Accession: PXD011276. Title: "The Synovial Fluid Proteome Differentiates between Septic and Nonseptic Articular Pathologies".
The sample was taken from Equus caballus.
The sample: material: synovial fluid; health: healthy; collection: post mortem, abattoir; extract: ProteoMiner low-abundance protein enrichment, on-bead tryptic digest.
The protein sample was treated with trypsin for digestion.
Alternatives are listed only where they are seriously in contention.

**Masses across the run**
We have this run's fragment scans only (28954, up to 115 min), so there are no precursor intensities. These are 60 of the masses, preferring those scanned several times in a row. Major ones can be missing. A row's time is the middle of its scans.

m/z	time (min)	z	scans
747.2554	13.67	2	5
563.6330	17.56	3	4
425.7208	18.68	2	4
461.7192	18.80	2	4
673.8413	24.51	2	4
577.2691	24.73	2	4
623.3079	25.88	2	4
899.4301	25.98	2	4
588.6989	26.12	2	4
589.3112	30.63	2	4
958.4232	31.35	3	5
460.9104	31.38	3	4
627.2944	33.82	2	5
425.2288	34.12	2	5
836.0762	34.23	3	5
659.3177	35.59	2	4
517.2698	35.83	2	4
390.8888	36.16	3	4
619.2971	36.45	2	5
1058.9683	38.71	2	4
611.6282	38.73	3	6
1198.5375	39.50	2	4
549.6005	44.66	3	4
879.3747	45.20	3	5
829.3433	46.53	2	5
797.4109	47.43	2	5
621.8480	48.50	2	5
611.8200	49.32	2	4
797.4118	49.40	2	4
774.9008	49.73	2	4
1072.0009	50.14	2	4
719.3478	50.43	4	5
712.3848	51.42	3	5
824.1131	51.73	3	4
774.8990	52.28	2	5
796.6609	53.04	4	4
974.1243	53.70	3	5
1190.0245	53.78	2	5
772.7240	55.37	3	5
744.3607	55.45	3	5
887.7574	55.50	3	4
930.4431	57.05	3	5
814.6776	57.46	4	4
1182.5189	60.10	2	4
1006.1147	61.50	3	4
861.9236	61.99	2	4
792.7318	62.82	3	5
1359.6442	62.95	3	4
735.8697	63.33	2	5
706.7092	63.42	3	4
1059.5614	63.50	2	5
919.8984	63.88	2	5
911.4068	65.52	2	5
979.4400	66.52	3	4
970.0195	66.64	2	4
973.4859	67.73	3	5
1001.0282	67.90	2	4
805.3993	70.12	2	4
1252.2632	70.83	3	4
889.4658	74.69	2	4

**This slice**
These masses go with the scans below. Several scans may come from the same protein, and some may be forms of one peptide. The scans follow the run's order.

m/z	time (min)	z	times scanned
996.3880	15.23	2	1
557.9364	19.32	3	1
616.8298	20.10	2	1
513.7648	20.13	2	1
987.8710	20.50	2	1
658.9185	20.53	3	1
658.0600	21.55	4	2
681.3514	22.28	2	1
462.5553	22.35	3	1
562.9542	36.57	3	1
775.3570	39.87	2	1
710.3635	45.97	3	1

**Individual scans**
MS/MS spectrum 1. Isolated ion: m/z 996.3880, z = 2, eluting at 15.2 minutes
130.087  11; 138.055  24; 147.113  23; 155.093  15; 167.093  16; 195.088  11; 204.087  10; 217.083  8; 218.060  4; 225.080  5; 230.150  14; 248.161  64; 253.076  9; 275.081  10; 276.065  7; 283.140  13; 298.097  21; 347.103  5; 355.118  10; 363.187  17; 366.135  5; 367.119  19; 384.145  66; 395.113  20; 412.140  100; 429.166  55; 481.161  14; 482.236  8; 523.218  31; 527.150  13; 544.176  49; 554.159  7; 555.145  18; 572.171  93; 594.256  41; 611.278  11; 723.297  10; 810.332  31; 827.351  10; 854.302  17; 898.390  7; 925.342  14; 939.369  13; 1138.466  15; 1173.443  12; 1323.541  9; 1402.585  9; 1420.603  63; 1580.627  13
Call: C[Carbamidomethyl]GGHC[Carbamidomethyl]PGQAQESEAC[Carbamidomethyl]DTK, 99%
From: Complement factor properdin (CFP, F6SP74)
Fragment matches:
130.087  11 y1-NH3; 138.055  24 n/a; 147.113  23 y1; 155.093  15 n/a; 167.093  16 internal GH-CO; 195.088  11 internal GH; 204.087  10 n/a; 217.083  8 internal ES; 218.060  4 b2; 225.080  5 n/a; 230.150  14 y2-H2O; 248.161  64 y2; 253.076  9 n/a; 275.081  10 b3; 276.065  7 internal C[Carbamidomethyl]D; 283.140  13 internal PGQ; 298.097  21 internal HC[Carbamidomethyl]; 347.103  5 internal AC[Carbamidomethyl]D; 355.118  10 internal GHC[Carbamidomethyl]; 363.187  17 y3; 366.135  5 n/a; 367.119  19 n/a; 384.145  66 a4; 395.113  20 n/a; 412.140  100 b4; 429.166  55 n/a; 481.161  14 n/a; 482.236  8 internal PGQAQ; 523.218  31 y4; 527.150  13 n/a; 544.176  49 a5; 554.159  7 b5-H2O; 555.145  18 n/a; 572.171  93 b5; 594.256  41 y5; 611.278  11 internal PGQAQE; 723.297  10 y6; 810.332  31 y7; 827.351  10 n/a; 854.302  17 b8; 898.390  7 n/a; 925.342  14 b9; 939.369  13 y8; 1138.466  15 y10; 1173.443  12 n/a; 1323.541  9 y12; 1402.585  9 y13-H2O; 1420.603  63 y13; 1580.627  13 y14

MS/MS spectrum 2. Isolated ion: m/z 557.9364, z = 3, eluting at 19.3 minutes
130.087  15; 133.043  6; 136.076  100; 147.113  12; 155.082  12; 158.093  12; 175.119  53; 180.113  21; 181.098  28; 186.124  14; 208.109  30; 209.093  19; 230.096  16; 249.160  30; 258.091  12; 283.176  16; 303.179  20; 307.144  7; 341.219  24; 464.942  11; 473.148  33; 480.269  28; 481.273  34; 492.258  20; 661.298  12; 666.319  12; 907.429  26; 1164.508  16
Call: QPPGKPC[Carbamidomethyl]PGSAYEQR, 90%
From: Complement factor properdin (CFP, F6SP74)
Fragment matches:
130.087  15 n/a; 133.043  6 immonium C(cam); 136.076  100 immonium Y; 147.113  12 n/a; 155.082  12 internal PG; 158.093  12 y1-NH3; 175.119  53 y1; 180.113  21 n/a; 181.098  28 n/a; 186.124  14 internal GK; 208.109  30 b2-H2O; 209.093  19 b2-NH3; 230.096  16 internal PC[Carbamidomethyl]-CO; 249.160  30 n/a; 258.091  12 internal PC[Carbamidomethyl]; 283.176  16 internal PGK; 303.179  20 y2; 307.144  7 n/a; 341.219  24 n/a; 464.942  11 n/a; 473.148  33 n/a; 480.269  28 n/a; 481.273  34 n/a; 492.258  20 n/a; 661.298  12 n/a; 666.319  12 y5; 907.429  26 y8; 1164.508  16 y10

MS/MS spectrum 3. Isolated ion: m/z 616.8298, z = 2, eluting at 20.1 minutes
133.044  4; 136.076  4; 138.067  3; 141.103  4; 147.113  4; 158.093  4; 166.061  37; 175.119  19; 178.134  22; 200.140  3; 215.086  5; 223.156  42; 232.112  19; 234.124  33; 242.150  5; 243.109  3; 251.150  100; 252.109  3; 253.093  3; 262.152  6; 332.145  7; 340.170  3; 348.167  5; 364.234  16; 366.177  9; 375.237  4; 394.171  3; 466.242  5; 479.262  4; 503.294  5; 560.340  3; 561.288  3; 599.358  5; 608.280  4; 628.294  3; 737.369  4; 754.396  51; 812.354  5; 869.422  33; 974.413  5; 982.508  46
Call: LHLDHNQISR, 99%
From: Fibromodulin (FMOD, A2Q126)
Fragment matches:
133.044  4 n/a; 136.076  4 n/a; 138.067  3 n/a; 141.103  4 n/a; 147.113  4 n/a; 158.093  4 y1-NH3; 166.061  37 n/a; 175.119  19 y1; 178.134  22 n/a; 200.140  3 n/a; 215.086  5 n/a; 223.156  42 a2; 232.112  19 n/a; 234.124  33 n/a; 242.150  5 internal QI; 243.109  3 internal NQ; 251.150  100 b2; 252.109  3 internal HN; 253.093  3 internal DH; 262.152  6 y2; 332.145  7 n/a; 340.170  3 n/a; 348.167  5 n/a; 364.234  16 b3; 366.177  9 internal HLD; 375.237  4 y3; 394.171  3 n/a; 466.242  5 n/a; 479.262  4 b4; 503.294  5 y4; 560.340  3 n/a; 561.288  3 n/a; 599.358  5 n/a; 608.280  4 n/a; 628.294  3 n/a; 737.369  4 y6-NH3; 754.396  51 y6; 812.354  5 n/a; 869.422  33 y7; 974.413  5 n/a; 982.508  46 y8

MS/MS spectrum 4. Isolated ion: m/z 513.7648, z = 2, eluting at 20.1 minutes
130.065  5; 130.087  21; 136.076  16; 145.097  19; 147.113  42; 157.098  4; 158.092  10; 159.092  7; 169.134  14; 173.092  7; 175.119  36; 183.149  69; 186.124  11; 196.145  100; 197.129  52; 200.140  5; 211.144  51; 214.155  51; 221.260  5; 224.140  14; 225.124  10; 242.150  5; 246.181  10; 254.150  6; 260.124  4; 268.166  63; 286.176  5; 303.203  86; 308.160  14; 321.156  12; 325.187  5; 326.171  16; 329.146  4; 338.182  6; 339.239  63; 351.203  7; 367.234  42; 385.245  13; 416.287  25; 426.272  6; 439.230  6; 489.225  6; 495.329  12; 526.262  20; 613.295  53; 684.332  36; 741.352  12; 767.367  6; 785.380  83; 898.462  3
Call: QITASSTYR, 99%
From: Milk fat globule EGF and factor V/VIII domain containing (MFGE8, F7B0S3)
Fragment matches:
130.065  5 n/a; 130.087  21 n/a; 136.076  16 immonium Y; 145.097  19 n/a; 147.113  42 n/a; 157.098  4 n/a; 158.092  10 y1-NH3; 159.092  7 n/a; 169.134  14 n/a; 173.092  7 n/a; 175.119  36 y1; 183.149  69 n/a; 186.124  11 n/a; 196.145  100 n/a; 197.129  52 n/a; 200.140  5 n/a; 211.144  51 n/a; 214.155  51 a2; 221.260  5 n/a; 224.140  14 b2-H2O; 225.124  10 b2-NH3; 242.150  5 b2; 246.181  10 n/a; 254.150  6 n/a; 260.124  4 internal TAS; 268.166  63 internal ITA-H2O; 286.176  5 internal ITA; 303.203  86 n/a; 308.160  14 n/a; 321.156  12 y2-NH3; 325.187  5 b3-H2O; 326.171  16 b3-NH3; 329.146  4 n/a; 338.182  6 y2; 339.239  63 n/a; 351.203  7 n/a; 367.234  42 n/a; 385.245  13 n/a; 416.287  25 n/a; 426.272  6 n/a; 439.230  6 y3; 489.225  6 n/a; 495.329  12 n/a; 526.262  20 y4; 613.295  53 y5; 684.332  36 y6; 741.352  12 n/a; 767.367  6 y7-H2O; 785.380  83 y7; 898.462  3 y8

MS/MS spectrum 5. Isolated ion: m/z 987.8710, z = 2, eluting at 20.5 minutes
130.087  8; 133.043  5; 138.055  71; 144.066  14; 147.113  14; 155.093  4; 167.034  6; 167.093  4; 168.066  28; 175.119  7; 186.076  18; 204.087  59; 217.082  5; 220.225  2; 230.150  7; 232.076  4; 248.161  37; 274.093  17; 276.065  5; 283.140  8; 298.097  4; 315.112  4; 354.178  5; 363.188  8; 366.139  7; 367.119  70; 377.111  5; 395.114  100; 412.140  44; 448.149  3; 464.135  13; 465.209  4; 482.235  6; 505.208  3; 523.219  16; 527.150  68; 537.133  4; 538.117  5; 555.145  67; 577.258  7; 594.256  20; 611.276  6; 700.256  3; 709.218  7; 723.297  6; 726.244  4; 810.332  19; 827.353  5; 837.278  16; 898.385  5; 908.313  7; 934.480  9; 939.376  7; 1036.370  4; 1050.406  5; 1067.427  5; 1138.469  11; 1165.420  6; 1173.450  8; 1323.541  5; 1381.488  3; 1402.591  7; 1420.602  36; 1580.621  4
Against scan 1, this peptide measures about 17.03 Da lighter. Shared peaks include scan 1's y5, y6, y7, y8, y10, y12, y13 and y14. Shifted by that mass: that scan's b4 to 395.114, b5 to 555.145, b8 to 837.278, b9 to 908.313.
Call: C[Pyro-carbamidomethyl]GGHC[Carbamidomethyl]PGQAQESEAC[Carbamidomethyl]DTK, 70%
From: Complement factor properdin (CFP, F6SP74), if the peptide is right
Fragment matches:
130.087  8 y1-NH3; 133.043  5 immonium C(cam); 138.055  71 n/a; 144.066  14 n/a; 147.113  14 y1; 155.093  4 n/a; 167.034  6 n/a; 167.093  4 n/a; 168.066  28 n/a; 175.119  7 n/a; 186.076  18 n/a; 204.087  59 n/a; 217.082  5 internal ES; 220.225  2 n/a; 230.150  7 y2-H2O; 232.076  4 internal AC[Carbamidomethyl]; 248.161  37 y2; 274.093  17 n/a; 276.065  5 internal C[Carbamidomethyl]D; 283.140  8 internal PGQ; 298.097  4 internal HC[Carbamidomethyl]; 315.112  4 internal C[Carbamidomethyl]PG; 354.178  5 internal PGQA; 363.188  8 y3; 366.139  7 n/a; 367.119  70 a4; 377.111  5 internal C[Carbamidomethyl]DT; 395.114  100 b4; 412.140  44 internal GGHC[Carbamidomethyl]; 448.149  3 internal SEAC[Carbamidomethyl]; 464.135  13 n/a; 465.209  4 n/a; 482.235  6 internal PGQAQ; 505.208  3 y4-H2O; 523.219  16 y4; 527.150  68 a5; 537.133  4 b5-H2O; 538.117  5 n/a; 555.145  67 b5; 577.258  7 n/a; 594.256  20 y5; 611.276  6 internal PGQAQE; 700.256  3 n/a; 709.218  7 b7; 723.297  6 y6; 726.244  4 n/a; 810.332  19 y7; 827.353  5 n/a; 837.278  16 b8; 898.385  5 n/a; 908.313  7 b9; 934.480  9 n/a; 939.376  7 y8; 1036.370  4 b10; 1050.406  5 y9-NH3; 1067.427  5 y9; 1138.469  11 y10; 1165.420  6 b11; 1173.450  8 n/a; 1323.541  5 y12; 1381.488  3 b13; 1402.591  7 y13-H2O; 1420.602  36 y13; 1580.621  4 y14

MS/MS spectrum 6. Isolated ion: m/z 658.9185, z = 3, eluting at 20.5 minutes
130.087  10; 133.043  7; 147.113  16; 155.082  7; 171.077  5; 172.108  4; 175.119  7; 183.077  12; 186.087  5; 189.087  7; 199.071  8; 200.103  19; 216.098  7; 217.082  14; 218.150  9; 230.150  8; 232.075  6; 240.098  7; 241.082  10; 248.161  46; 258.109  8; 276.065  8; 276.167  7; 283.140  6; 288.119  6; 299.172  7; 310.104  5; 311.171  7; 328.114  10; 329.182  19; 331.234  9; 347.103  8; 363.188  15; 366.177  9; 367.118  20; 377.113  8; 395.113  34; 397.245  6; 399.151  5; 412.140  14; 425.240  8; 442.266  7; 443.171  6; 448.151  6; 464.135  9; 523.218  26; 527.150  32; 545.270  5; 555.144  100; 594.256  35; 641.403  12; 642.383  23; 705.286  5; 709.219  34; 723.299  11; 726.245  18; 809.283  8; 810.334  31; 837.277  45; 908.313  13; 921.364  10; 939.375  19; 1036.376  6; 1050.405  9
Against scan 1, the neutral mass is about 17.03 Da lighter. Recurring here: scan 1's y1, y2, y3, y4, y5, y6, y7 and y8. Shifted by that mass: that scan's b4 to 395.113, b5 to 555.144, b8 to 837.277, b9 to 908.313.
Call: C[Pyro-carbamidomethyl]GGHC[Carbamidomethyl]PGQAQESEAC[Carbamidomethyl]DTK, 70%
From: Complement factor properdin (CFP, F6SP74), if the peptide is right
Fragment matches:
130.087  10 y1-NH3; 133.043  7 immonium C(cam); 147.113  16 y1; 155.082  7 internal PG; 171.077  5 n/a; 172.108  4 internal QA-CO; 175.119  7 n/a; 183.077  12 n/a; 186.087  5 internal GQ; 189.087  7 internal ES-CO; 199.071  8 internal ES-H2O; 200.103  19 internal QA; 216.098  7 n/a; 217.082  14 internal ES; 218.150  9 n/a; 230.150  8 y2-H2O; 232.075  6 internal AC[Carbamidomethyl]; 240.098  7 internal QE-H2O; 241.082  10 n/a; 248.161  46 y2; 258.109  8 internal QE; 276.065  8 internal C[Carbamidomethyl]D; 276.167  7 n/a; 283.140  6 internal PGQ; 288.119  6 internal SEA; 299.172  7 n/a; 310.104  5 n/a; 311.171  7 n/a; 328.114  10 n/a; 329.182  19 n/a; 331.234  9 n/a; 347.103  8 internal AC[Carbamidomethyl]D; 363.188  15 y3; 366.177  9 n/a; 367.118  20 a4; 377.113  8 internal C[Carbamidomethyl]DT; 395.113  34 b4; 397.245  6 n/a; 399.151  5 n/a; 412.140  14 internal GGHC[Carbamidomethyl]; 425.240  8 n/a; 442.266  7 n/a; 443.171  6 internal C[Carbamidomethyl]PGQ; 448.151  6 internal SEAC[Carbamidomethyl]; 464.135  9 n/a; 523.218  26 y4; 527.150  32 a5; 545.270  5 n/a; 555.144  100 b5; 594.256  35 y5; 641.403  12 n/a; 642.383  23 n/a; 705.286  5 y6-H2O; 709.219  34 b7; 723.299  11 y6; 726.245  18 n/a; 809.283  8 a8; 810.334  31 y7; 837.277  45 b8; 908.313  13 b9; 921.364  10 y8-H2O; 939.375  19 y8; 1036.376  6 b10; 1050.405  9 y9-NH3

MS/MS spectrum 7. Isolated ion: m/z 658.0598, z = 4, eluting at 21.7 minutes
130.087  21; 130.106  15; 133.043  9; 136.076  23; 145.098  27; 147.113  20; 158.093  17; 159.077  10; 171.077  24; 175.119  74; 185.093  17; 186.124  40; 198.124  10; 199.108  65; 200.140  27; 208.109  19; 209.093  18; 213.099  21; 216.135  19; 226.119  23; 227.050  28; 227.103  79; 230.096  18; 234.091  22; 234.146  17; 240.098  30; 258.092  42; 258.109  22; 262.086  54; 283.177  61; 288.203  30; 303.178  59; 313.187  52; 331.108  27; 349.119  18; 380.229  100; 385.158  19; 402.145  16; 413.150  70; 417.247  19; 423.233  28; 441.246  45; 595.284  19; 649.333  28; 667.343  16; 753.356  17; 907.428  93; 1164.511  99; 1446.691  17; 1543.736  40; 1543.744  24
Compared with scan 2, the neutral mass is about 957.42 Da heavier. Recurring here: that scan's y1, y2, y8 and y10.
Call: TC[Carbamidomethyl]SAPEPSKQPPGKPC[Carbamidomethyl]PGSAYEQR, 90%
From: Complement factor properdin (CFP, F6SP74)
Fragment matches:
130.087  21 n/a; 130.106  15 n/a; 133.043  9 immonium C(cam); 136.076  23 immonium Y; 145.098  27 n/a; 147.113  20 n/a; 158.093  17 y1-NH3; 159.077  10 n/a; 171.077  24 n/a; 175.119  74 y1; 185.093  17 n/a; 186.124  40 n/a; 198.124  10 n/a; 199.108  65 n/a; 200.140  27 n/a; 208.109  19 n/a; 209.093  18 n/a; 213.099  21 n/a; 216.135  19 n/a; 226.119  23 n/a; 227.050  28 n/a; 227.103  79 n/a; 230.096  18 n/a; 234.091  22 a2; 234.146  17 n/a; 240.098  30 n/a; 258.092  42 n/a; 258.109  22 n/a; 262.086  54 b2; 283.177  61 internal PGK; 288.203  30 n/a; 303.178  59 y2; 313.187  52 internal PSK; 331.108  27 b3-H2O; 349.119  18 b3; 380.229  100 internal PPGK; 385.158  19 n/a; 402.145  16 b4-H2O; 413.150  70 n/a; 417.247  19 n/a; 423.233  28 n/a; 441.246  45 internal PSKQ; 595.284  19 y4; 649.333  28 n/a; 667.343  16 internal PEPSKQ; 753.356  17 y6; 907.428  93 y8; 1164.511  99 y10; 1446.691  17 y13; 1543.736  40 y14; 1543.744  24 n/a

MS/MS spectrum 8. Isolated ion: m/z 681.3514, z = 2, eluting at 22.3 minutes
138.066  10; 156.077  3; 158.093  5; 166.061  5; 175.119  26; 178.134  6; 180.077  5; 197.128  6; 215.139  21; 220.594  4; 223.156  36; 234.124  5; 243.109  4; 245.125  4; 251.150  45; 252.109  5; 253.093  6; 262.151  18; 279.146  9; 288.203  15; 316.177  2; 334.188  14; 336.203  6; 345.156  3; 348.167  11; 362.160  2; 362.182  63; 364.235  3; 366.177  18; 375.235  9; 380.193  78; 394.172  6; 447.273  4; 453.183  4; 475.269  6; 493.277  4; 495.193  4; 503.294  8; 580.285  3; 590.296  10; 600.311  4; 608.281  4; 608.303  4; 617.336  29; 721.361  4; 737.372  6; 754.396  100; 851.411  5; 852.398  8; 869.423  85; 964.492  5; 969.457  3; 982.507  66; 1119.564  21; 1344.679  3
Relative to scan 3, this peptide measures about 129.04 Da heavier. Shared peaks include scan 3's y1, y2, y3, y4, y6, y7 and y8. Shifted by that mass: that scan's b2 to 380.193 (b3 here), b3 to 493.277 (b4 here), b4 to 608.303 (b5 here).
Call: ELHLDHNQISR, 99%
From: Fibromodulin (FMOD, A2Q126)
Fragment matches:
138.066  10 n/a; 156.077  3 n/a; 158.093  5 y1-NH3; 166.061  5 n/a; 175.119  26 y1; 178.134  6 n/a; 180.077  5 n/a; 197.128  6 n/a; 215.139  21 a2; 220.594  4 n/a; 223.156  36 internal LH-CO; 234.124  5 n/a; 243.109  4 internal NQ; 245.125  4 y2-NH3; 251.150  45 internal LH; 252.109  5 internal HN; 253.093  6 internal DH; 262.151  18 y2; 279.146  9 n/a; 288.203  15 n/a; 316.177  2 n/a; 334.188  14 n/a; 336.203  6 n/a; 345.156  3 n/a; 348.167  11 n/a; 362.160  2 n/a; 362.182  63 b3-H2O; 364.235  3 internal LHL; 366.177  18 internal HLD; 375.235  9 y3; 380.193  78 b3; 394.172  6 n/a; 447.273  4 n/a; 453.183  4 n/a; 475.269  6 b4-H2O; 493.277  4 b4; 495.193  4 internal DHNQ; 503.294  8 y4; 580.285  3 n/a; 590.296  10 b5-H2O; 600.311  4 y5-NH3; 608.281  4 n/a; 608.303  4 b5; 617.336  29 y5; 721.361  4 n/a; 737.372  6 y6-NH3; 754.396  100 y6; 851.411  5 y7-H2O; 852.398  8 y7-NH3; 869.423  85 y7; 964.492  5 y8-H2O; 969.457  3 b8-H2O; 982.507  66 y8; 1119.564  21 y9; 1344.679  3 n/a

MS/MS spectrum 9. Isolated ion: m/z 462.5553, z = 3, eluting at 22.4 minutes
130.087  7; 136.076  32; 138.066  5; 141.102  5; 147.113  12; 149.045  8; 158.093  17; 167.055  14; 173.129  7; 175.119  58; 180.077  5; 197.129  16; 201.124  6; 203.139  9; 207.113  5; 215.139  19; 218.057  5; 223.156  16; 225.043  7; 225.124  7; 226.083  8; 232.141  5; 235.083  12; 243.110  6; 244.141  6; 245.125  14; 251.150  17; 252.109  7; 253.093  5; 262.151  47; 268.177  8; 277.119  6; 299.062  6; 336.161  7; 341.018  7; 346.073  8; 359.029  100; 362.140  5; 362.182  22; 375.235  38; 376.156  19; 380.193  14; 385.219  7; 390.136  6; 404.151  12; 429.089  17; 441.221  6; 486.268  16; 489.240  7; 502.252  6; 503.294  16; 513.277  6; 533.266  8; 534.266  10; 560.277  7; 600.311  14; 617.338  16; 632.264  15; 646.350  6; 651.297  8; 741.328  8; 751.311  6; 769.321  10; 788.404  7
Relative to scan 8, the neutral mass is about 23.96 Da heavier. The peaks in common include scan 8's y1, y2, y3, y4 and y5. Shifted by that mass: scan 8's b3 to 404.151, b5 to 632.264.
Call: ELHLDHNQISR, carrying an aluminium ion in place of three protons (+23.958 Da) at an undetermined site, 90%
From: Fibromodulin (FMOD, A2Q126)
Fragment matches:
130.087  7 n/a; 136.076  32 n/a; 138.066  5 n/a; 141.102  5 n/a; 147.113  12 n/a; 149.045  8 n/a; 158.093  17 y1-NH3; 167.055  14 n/a; 173.129  7 n/a; 175.119  58 y1; 180.077  5 n/a; 197.129  16 n/a; 201.124  6 n/a; 203.139  9 n/a; 207.113  5 n/a; 215.139  19 n/a; 218.057  5 n/a; 223.156  16 n/a; 225.043  7 n/a; 225.124  7 n/a; 226.083  8 n/a; 232.141  5 n/a; 235.083  12 n/a; 243.110  6 n/a; 244.141  6 y2-H2O; 245.125  14 y2-NH3; 251.150  17 n/a; 252.109  7 n/a; 253.093  5 n/a; 262.151  47 y2; 268.177  8 n/a; 277.119  6 n/a; 299.062  6 n/a; 336.161  7 n/a; 341.018  7 n/a; 346.073  8 n/a; 359.029  100 n/a; 362.140  5 n/a; 362.182  22 n/a; 375.235  38 y3; 376.156  19 a3; 380.193  14 n/a; 385.219  7 n/a; 390.136  6 n/a; 404.151  12 b3; 429.089  17 n/a; 441.221  6 n/a; 486.268  16 y4-NH3; 489.240  7 n/a; 502.252  6 n/a; 503.294  16 y4; 513.277  6 n/a; 533.266  8 n/a; 534.266  10 n/a; 560.277  7 n/a; 600.311  14 y5-NH3; 617.338  16 y5; 632.264  15 b5; 646.350  6 n/a; 651.297  8 n/a; 741.328  8 a6; 751.311  6 b6-H2O; 769.321  10 b6; 788.404  7 n/a

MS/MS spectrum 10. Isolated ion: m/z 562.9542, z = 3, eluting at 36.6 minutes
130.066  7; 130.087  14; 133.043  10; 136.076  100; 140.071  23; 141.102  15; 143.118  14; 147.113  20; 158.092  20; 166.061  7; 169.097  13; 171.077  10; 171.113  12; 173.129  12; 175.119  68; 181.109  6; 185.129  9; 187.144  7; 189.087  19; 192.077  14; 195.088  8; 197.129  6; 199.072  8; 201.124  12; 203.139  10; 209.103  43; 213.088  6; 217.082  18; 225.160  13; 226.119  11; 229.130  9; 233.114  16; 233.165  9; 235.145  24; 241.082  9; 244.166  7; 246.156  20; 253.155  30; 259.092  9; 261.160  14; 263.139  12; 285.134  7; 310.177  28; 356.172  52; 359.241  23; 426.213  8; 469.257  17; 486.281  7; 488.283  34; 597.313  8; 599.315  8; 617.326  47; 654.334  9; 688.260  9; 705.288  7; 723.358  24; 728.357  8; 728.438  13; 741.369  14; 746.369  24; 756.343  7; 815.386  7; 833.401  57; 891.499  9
Call: AHFLQGSLSEEELAR, 99%
From: Stabilin-1 (STAB1, A0A9L0RZV9)
Fragment matches:
130.066  7 n/a; 130.087  14 n/a; 133.043  10 n/a; 136.076  100 n/a; 140.071  23 n/a; 141.102  15 n/a; 143.118  14 n/a; 147.113  20 n/a; 158.092  20 y1-NH3; 166.061  7 n/a; 169.097  13 n/a; 171.077  10 n/a; 171.113  12 n/a; 173.129  12 internal SL-CO; 175.119  68 y1; 181.109  6 a2; 185.129  9 internal LA; 187.144  7 n/a; 189.087  19 internal SE-CO; 192.077  14 n/a; 195.088  8 n/a; 197.129  6 n/a; 199.072  8 internal SE-H2O; 201.124  12 internal SL; 203.139  10 n/a; 209.103  43 b2; 213.088  6 n/a; 217.082  18 internal SE; 225.160  13 n/a; 226.119  11 n/a; 229.130  9 y2-NH3; 233.114  16 n/a; 233.165  9 internal FL-CO; 235.145  24 n/a; 241.082  9 internal EE-H2O; 244.166  7 n/a; 246.156  20 y2; 253.155  30 n/a; 259.092  9 internal EE; 261.160  14 internal FL; 263.139  12 n/a; 285.134  7 internal HF; 310.177  28 n/a; 356.172  52 b3; 359.241  23 y3; 426.213  8 n/a; 469.257  17 b4; 486.281  7 n/a; 488.283  34 y4; 597.313  8 b5; 599.315  8 y5-H2O; 617.326  47 y5; 654.334  9 b6; 688.260  9 n/a; 705.288  7 n/a; 723.358  24 b7-H2O; 728.357  8 y6-H2O; 728.438  13 n/a; 741.369  14 b7; 746.369  24 y6; 756.343  7 n/a; 815.386  7 y7-H2O; 833.401  57 y7; 891.499  9 n/a

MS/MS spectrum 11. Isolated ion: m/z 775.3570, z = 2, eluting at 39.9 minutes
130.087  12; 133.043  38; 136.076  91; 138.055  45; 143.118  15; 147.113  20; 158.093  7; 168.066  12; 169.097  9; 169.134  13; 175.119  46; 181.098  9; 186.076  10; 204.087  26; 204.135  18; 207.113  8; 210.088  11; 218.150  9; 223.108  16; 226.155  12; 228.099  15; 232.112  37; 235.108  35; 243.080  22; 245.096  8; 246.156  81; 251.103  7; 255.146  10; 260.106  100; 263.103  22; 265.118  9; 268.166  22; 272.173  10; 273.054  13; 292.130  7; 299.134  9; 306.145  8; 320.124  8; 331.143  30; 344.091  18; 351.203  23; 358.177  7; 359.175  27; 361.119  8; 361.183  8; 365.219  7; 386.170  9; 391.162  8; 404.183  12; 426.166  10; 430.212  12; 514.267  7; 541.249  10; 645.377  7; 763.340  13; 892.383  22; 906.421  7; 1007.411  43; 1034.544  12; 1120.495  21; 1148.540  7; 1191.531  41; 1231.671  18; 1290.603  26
Call: VC[Carbamidomethyl]VAIDEC[Carbamidomethyl]ELDAR, 99%
From: Stabilin-1 (STAB1, A0A9L0RZV9)
Fragment matches:
130.087  12 n/a; 133.043  38 immonium C(cam); 136.076  91 n/a; 138.055  45 n/a; 143.118  15 n/a; 147.113  20 n/a; 158.093  7 y1-NH3; 168.066  12 n/a; 169.097  9 n/a; 169.134  13 n/a; 175.119  46 y1; 181.098  9 n/a; 186.076  10 n/a; 204.087  26 n/a; 204.135  18 n/a; 207.113  8 n/a; 210.088  11 n/a; 218.150  9 n/a; 223.108  16 n/a; 226.155  12 n/a; 228.099  15 n/a; 232.112  37 a2; 235.108  35 n/a; 243.080  22 n/a; 245.096  8 n/a; 246.156  81 y2; 251.103  7 n/a; 255.146  10 n/a; 260.106  100 b2; 263.103  22 n/a; 265.118  9 n/a; 268.166  22 n/a; 272.173  10 n/a; 273.054  13 n/a; 292.130  7 n/a; 299.134  9 n/a; 306.145  8 n/a; 320.124  8 n/a; 331.143  30 internal C[Carbamidomethyl]VA; 344.091  18 n/a; 351.203  23 n/a; 358.177  7 n/a; 359.175  27 b3; 361.119  8 n/a; 361.183  8 y3; 365.219  7 n/a; 386.170  9 n/a; 391.162  8 n/a; 404.183  12 n/a; 426.166  10 n/a; 430.212  12 b4; 514.267  7 n/a; 541.249  10 n/a; 645.377  7 n/a; 763.340  13 y6; 892.383  22 y7; 906.421  7 n/a; 1007.411  43 y8; 1034.544  12 n/a; 1120.495  21 y9; 1148.540  7 n/a; 1191.531  41 y10; 1231.671  18 n/a; 1290.603  26 y11

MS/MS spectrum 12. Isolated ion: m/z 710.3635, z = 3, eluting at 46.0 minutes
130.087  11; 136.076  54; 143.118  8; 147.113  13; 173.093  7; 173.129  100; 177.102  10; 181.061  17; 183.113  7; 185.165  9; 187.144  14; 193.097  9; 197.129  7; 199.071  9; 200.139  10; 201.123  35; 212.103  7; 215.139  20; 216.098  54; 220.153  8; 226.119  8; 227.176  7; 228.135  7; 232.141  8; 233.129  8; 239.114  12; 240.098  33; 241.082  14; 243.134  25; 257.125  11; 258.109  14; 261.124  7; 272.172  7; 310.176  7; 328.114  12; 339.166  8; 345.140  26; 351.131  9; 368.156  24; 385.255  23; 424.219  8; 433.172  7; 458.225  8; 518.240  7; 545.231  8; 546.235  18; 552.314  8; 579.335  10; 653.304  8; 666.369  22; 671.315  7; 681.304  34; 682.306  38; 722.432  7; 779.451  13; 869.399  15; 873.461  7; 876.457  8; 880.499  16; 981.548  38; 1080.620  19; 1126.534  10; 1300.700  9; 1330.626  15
Call: SQELLEEGYVTTLSGHPLR, 90%
From: Stabilin-1 (STAB1, A0A9L0RZV9)
Fragment matches:
130.087  11 n/a; 136.076  54 immonium Y; 143.118  8 n/a; 147.113  13 n/a; 173.093  7 n/a; 173.129  100 n/a; 177.102  10 n/a; 181.061  17 n/a; 183.113  7 n/a; 185.165  9 n/a; 187.144  14 n/a; 193.097  9 n/a; 197.129  7 n/a; 199.071  9 b2-NH3; 200.139  10 n/a; 201.123  35 n/a; 212.103  7 n/a; 215.139  20 n/a; 216.098  54 b2; 220.153  8 n/a; 226.119  8 n/a; 227.176  7 n/a; 228.135  7 n/a; 232.141  8 n/a; 233.129  8 n/a; 239.114  12 n/a; 240.098  33 n/a; 241.082  14 n/a; 243.134  25 n/a; 257.125  11 n/a; 258.109  14 n/a; 261.124  7 n/a; 272.172  7 n/a; 310.176  7 n/a; 328.114  12 b3-NH3; 339.166  8 n/a; 345.140  26 b3; 351.131  9 n/a; 368.156  24 n/a; 385.255  23 y3; 424.219  8 n/a; 433.172  7 n/a; 458.225  8 b4; 518.240  7 n/a; 545.231  8 n/a; 546.235  18 n/a; 552.314  8 n/a; 579.335  10 y5; 653.304  8 n/a; 666.369  22 y6; 671.315  7 n/a; 681.304  34 n/a; 682.306  38 n/a; 722.432  7 n/a; 779.451  13 y7; 869.399  15 n/a; 873.461  7 n/a; 876.457  8 n/a; 880.499  16 y8; 981.548  38 y9; 1080.620  19 y10; 1126.534  10 n/a; 1300.700  9 y12; 1330.626  15 n/a

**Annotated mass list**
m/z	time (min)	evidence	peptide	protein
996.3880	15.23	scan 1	C[Carbamidomethyl]GGHC[Carbamidomethyl]PGQAQESEAC[Carbamidomethyl]DTK	CFP
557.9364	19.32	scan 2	QPPGKPC[Carbamidomethyl]PGSAYEQR	CFP
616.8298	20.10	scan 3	LHLDHNQISR	FMOD
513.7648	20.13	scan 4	QITASSTYR	MFGE8
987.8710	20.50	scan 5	C[Pyro-carbamidomethyl]GGHC[Carbamidomethyl]PGQAQESEAC[Carbamidomethyl]DTK (uncertain)	CFP, if the peptide is right
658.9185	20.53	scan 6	C[Pyro-carbamidomethyl]GGHC[Carbamidomethyl]PGQAQESEAC[Carbamidomethyl]DTK (uncertain)	CFP, if the peptide is right
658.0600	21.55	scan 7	TC[Carbamidomethyl]SAPEPSKQPPGKPC[Carbamidomethyl]PGSAYEQR	CFP
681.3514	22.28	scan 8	ELHLDHNQISR	FMOD
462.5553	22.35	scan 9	ELHLDHNQISR with an aluminium ion in place of three protons (+23.958 Da); the site is not settled	FMOD
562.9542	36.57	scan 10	AHFLQGSLSEEELAR	STAB1
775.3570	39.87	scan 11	VC[Carbamidomethyl]VAIDEC[Carbamidomethyl]ELDAR	STAB1
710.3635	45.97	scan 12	SQELLEEGYVTTLSGHPLR	STAB1

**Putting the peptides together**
- Scans 1, 2 and 7: 3 peptides of Complement factor properdin (CFP, F6SP74). These scans cover residues 169-186 and 222-245 of its 468 residues. Scans 5 and 6 may belong here too.
- Scans 3, 8 and 9: 2 peptides of Fibromodulin (FMOD, A2Q126). These scans cover residues 180-190 of its 376 residues.
- Scans 10, 11 and 12: 3 peptides of Stabilin-1 (STAB1, A0A9L0RZV9). These scans cover residues 902-914, 1055-1069 and 1656-1674 of its 2598 residues.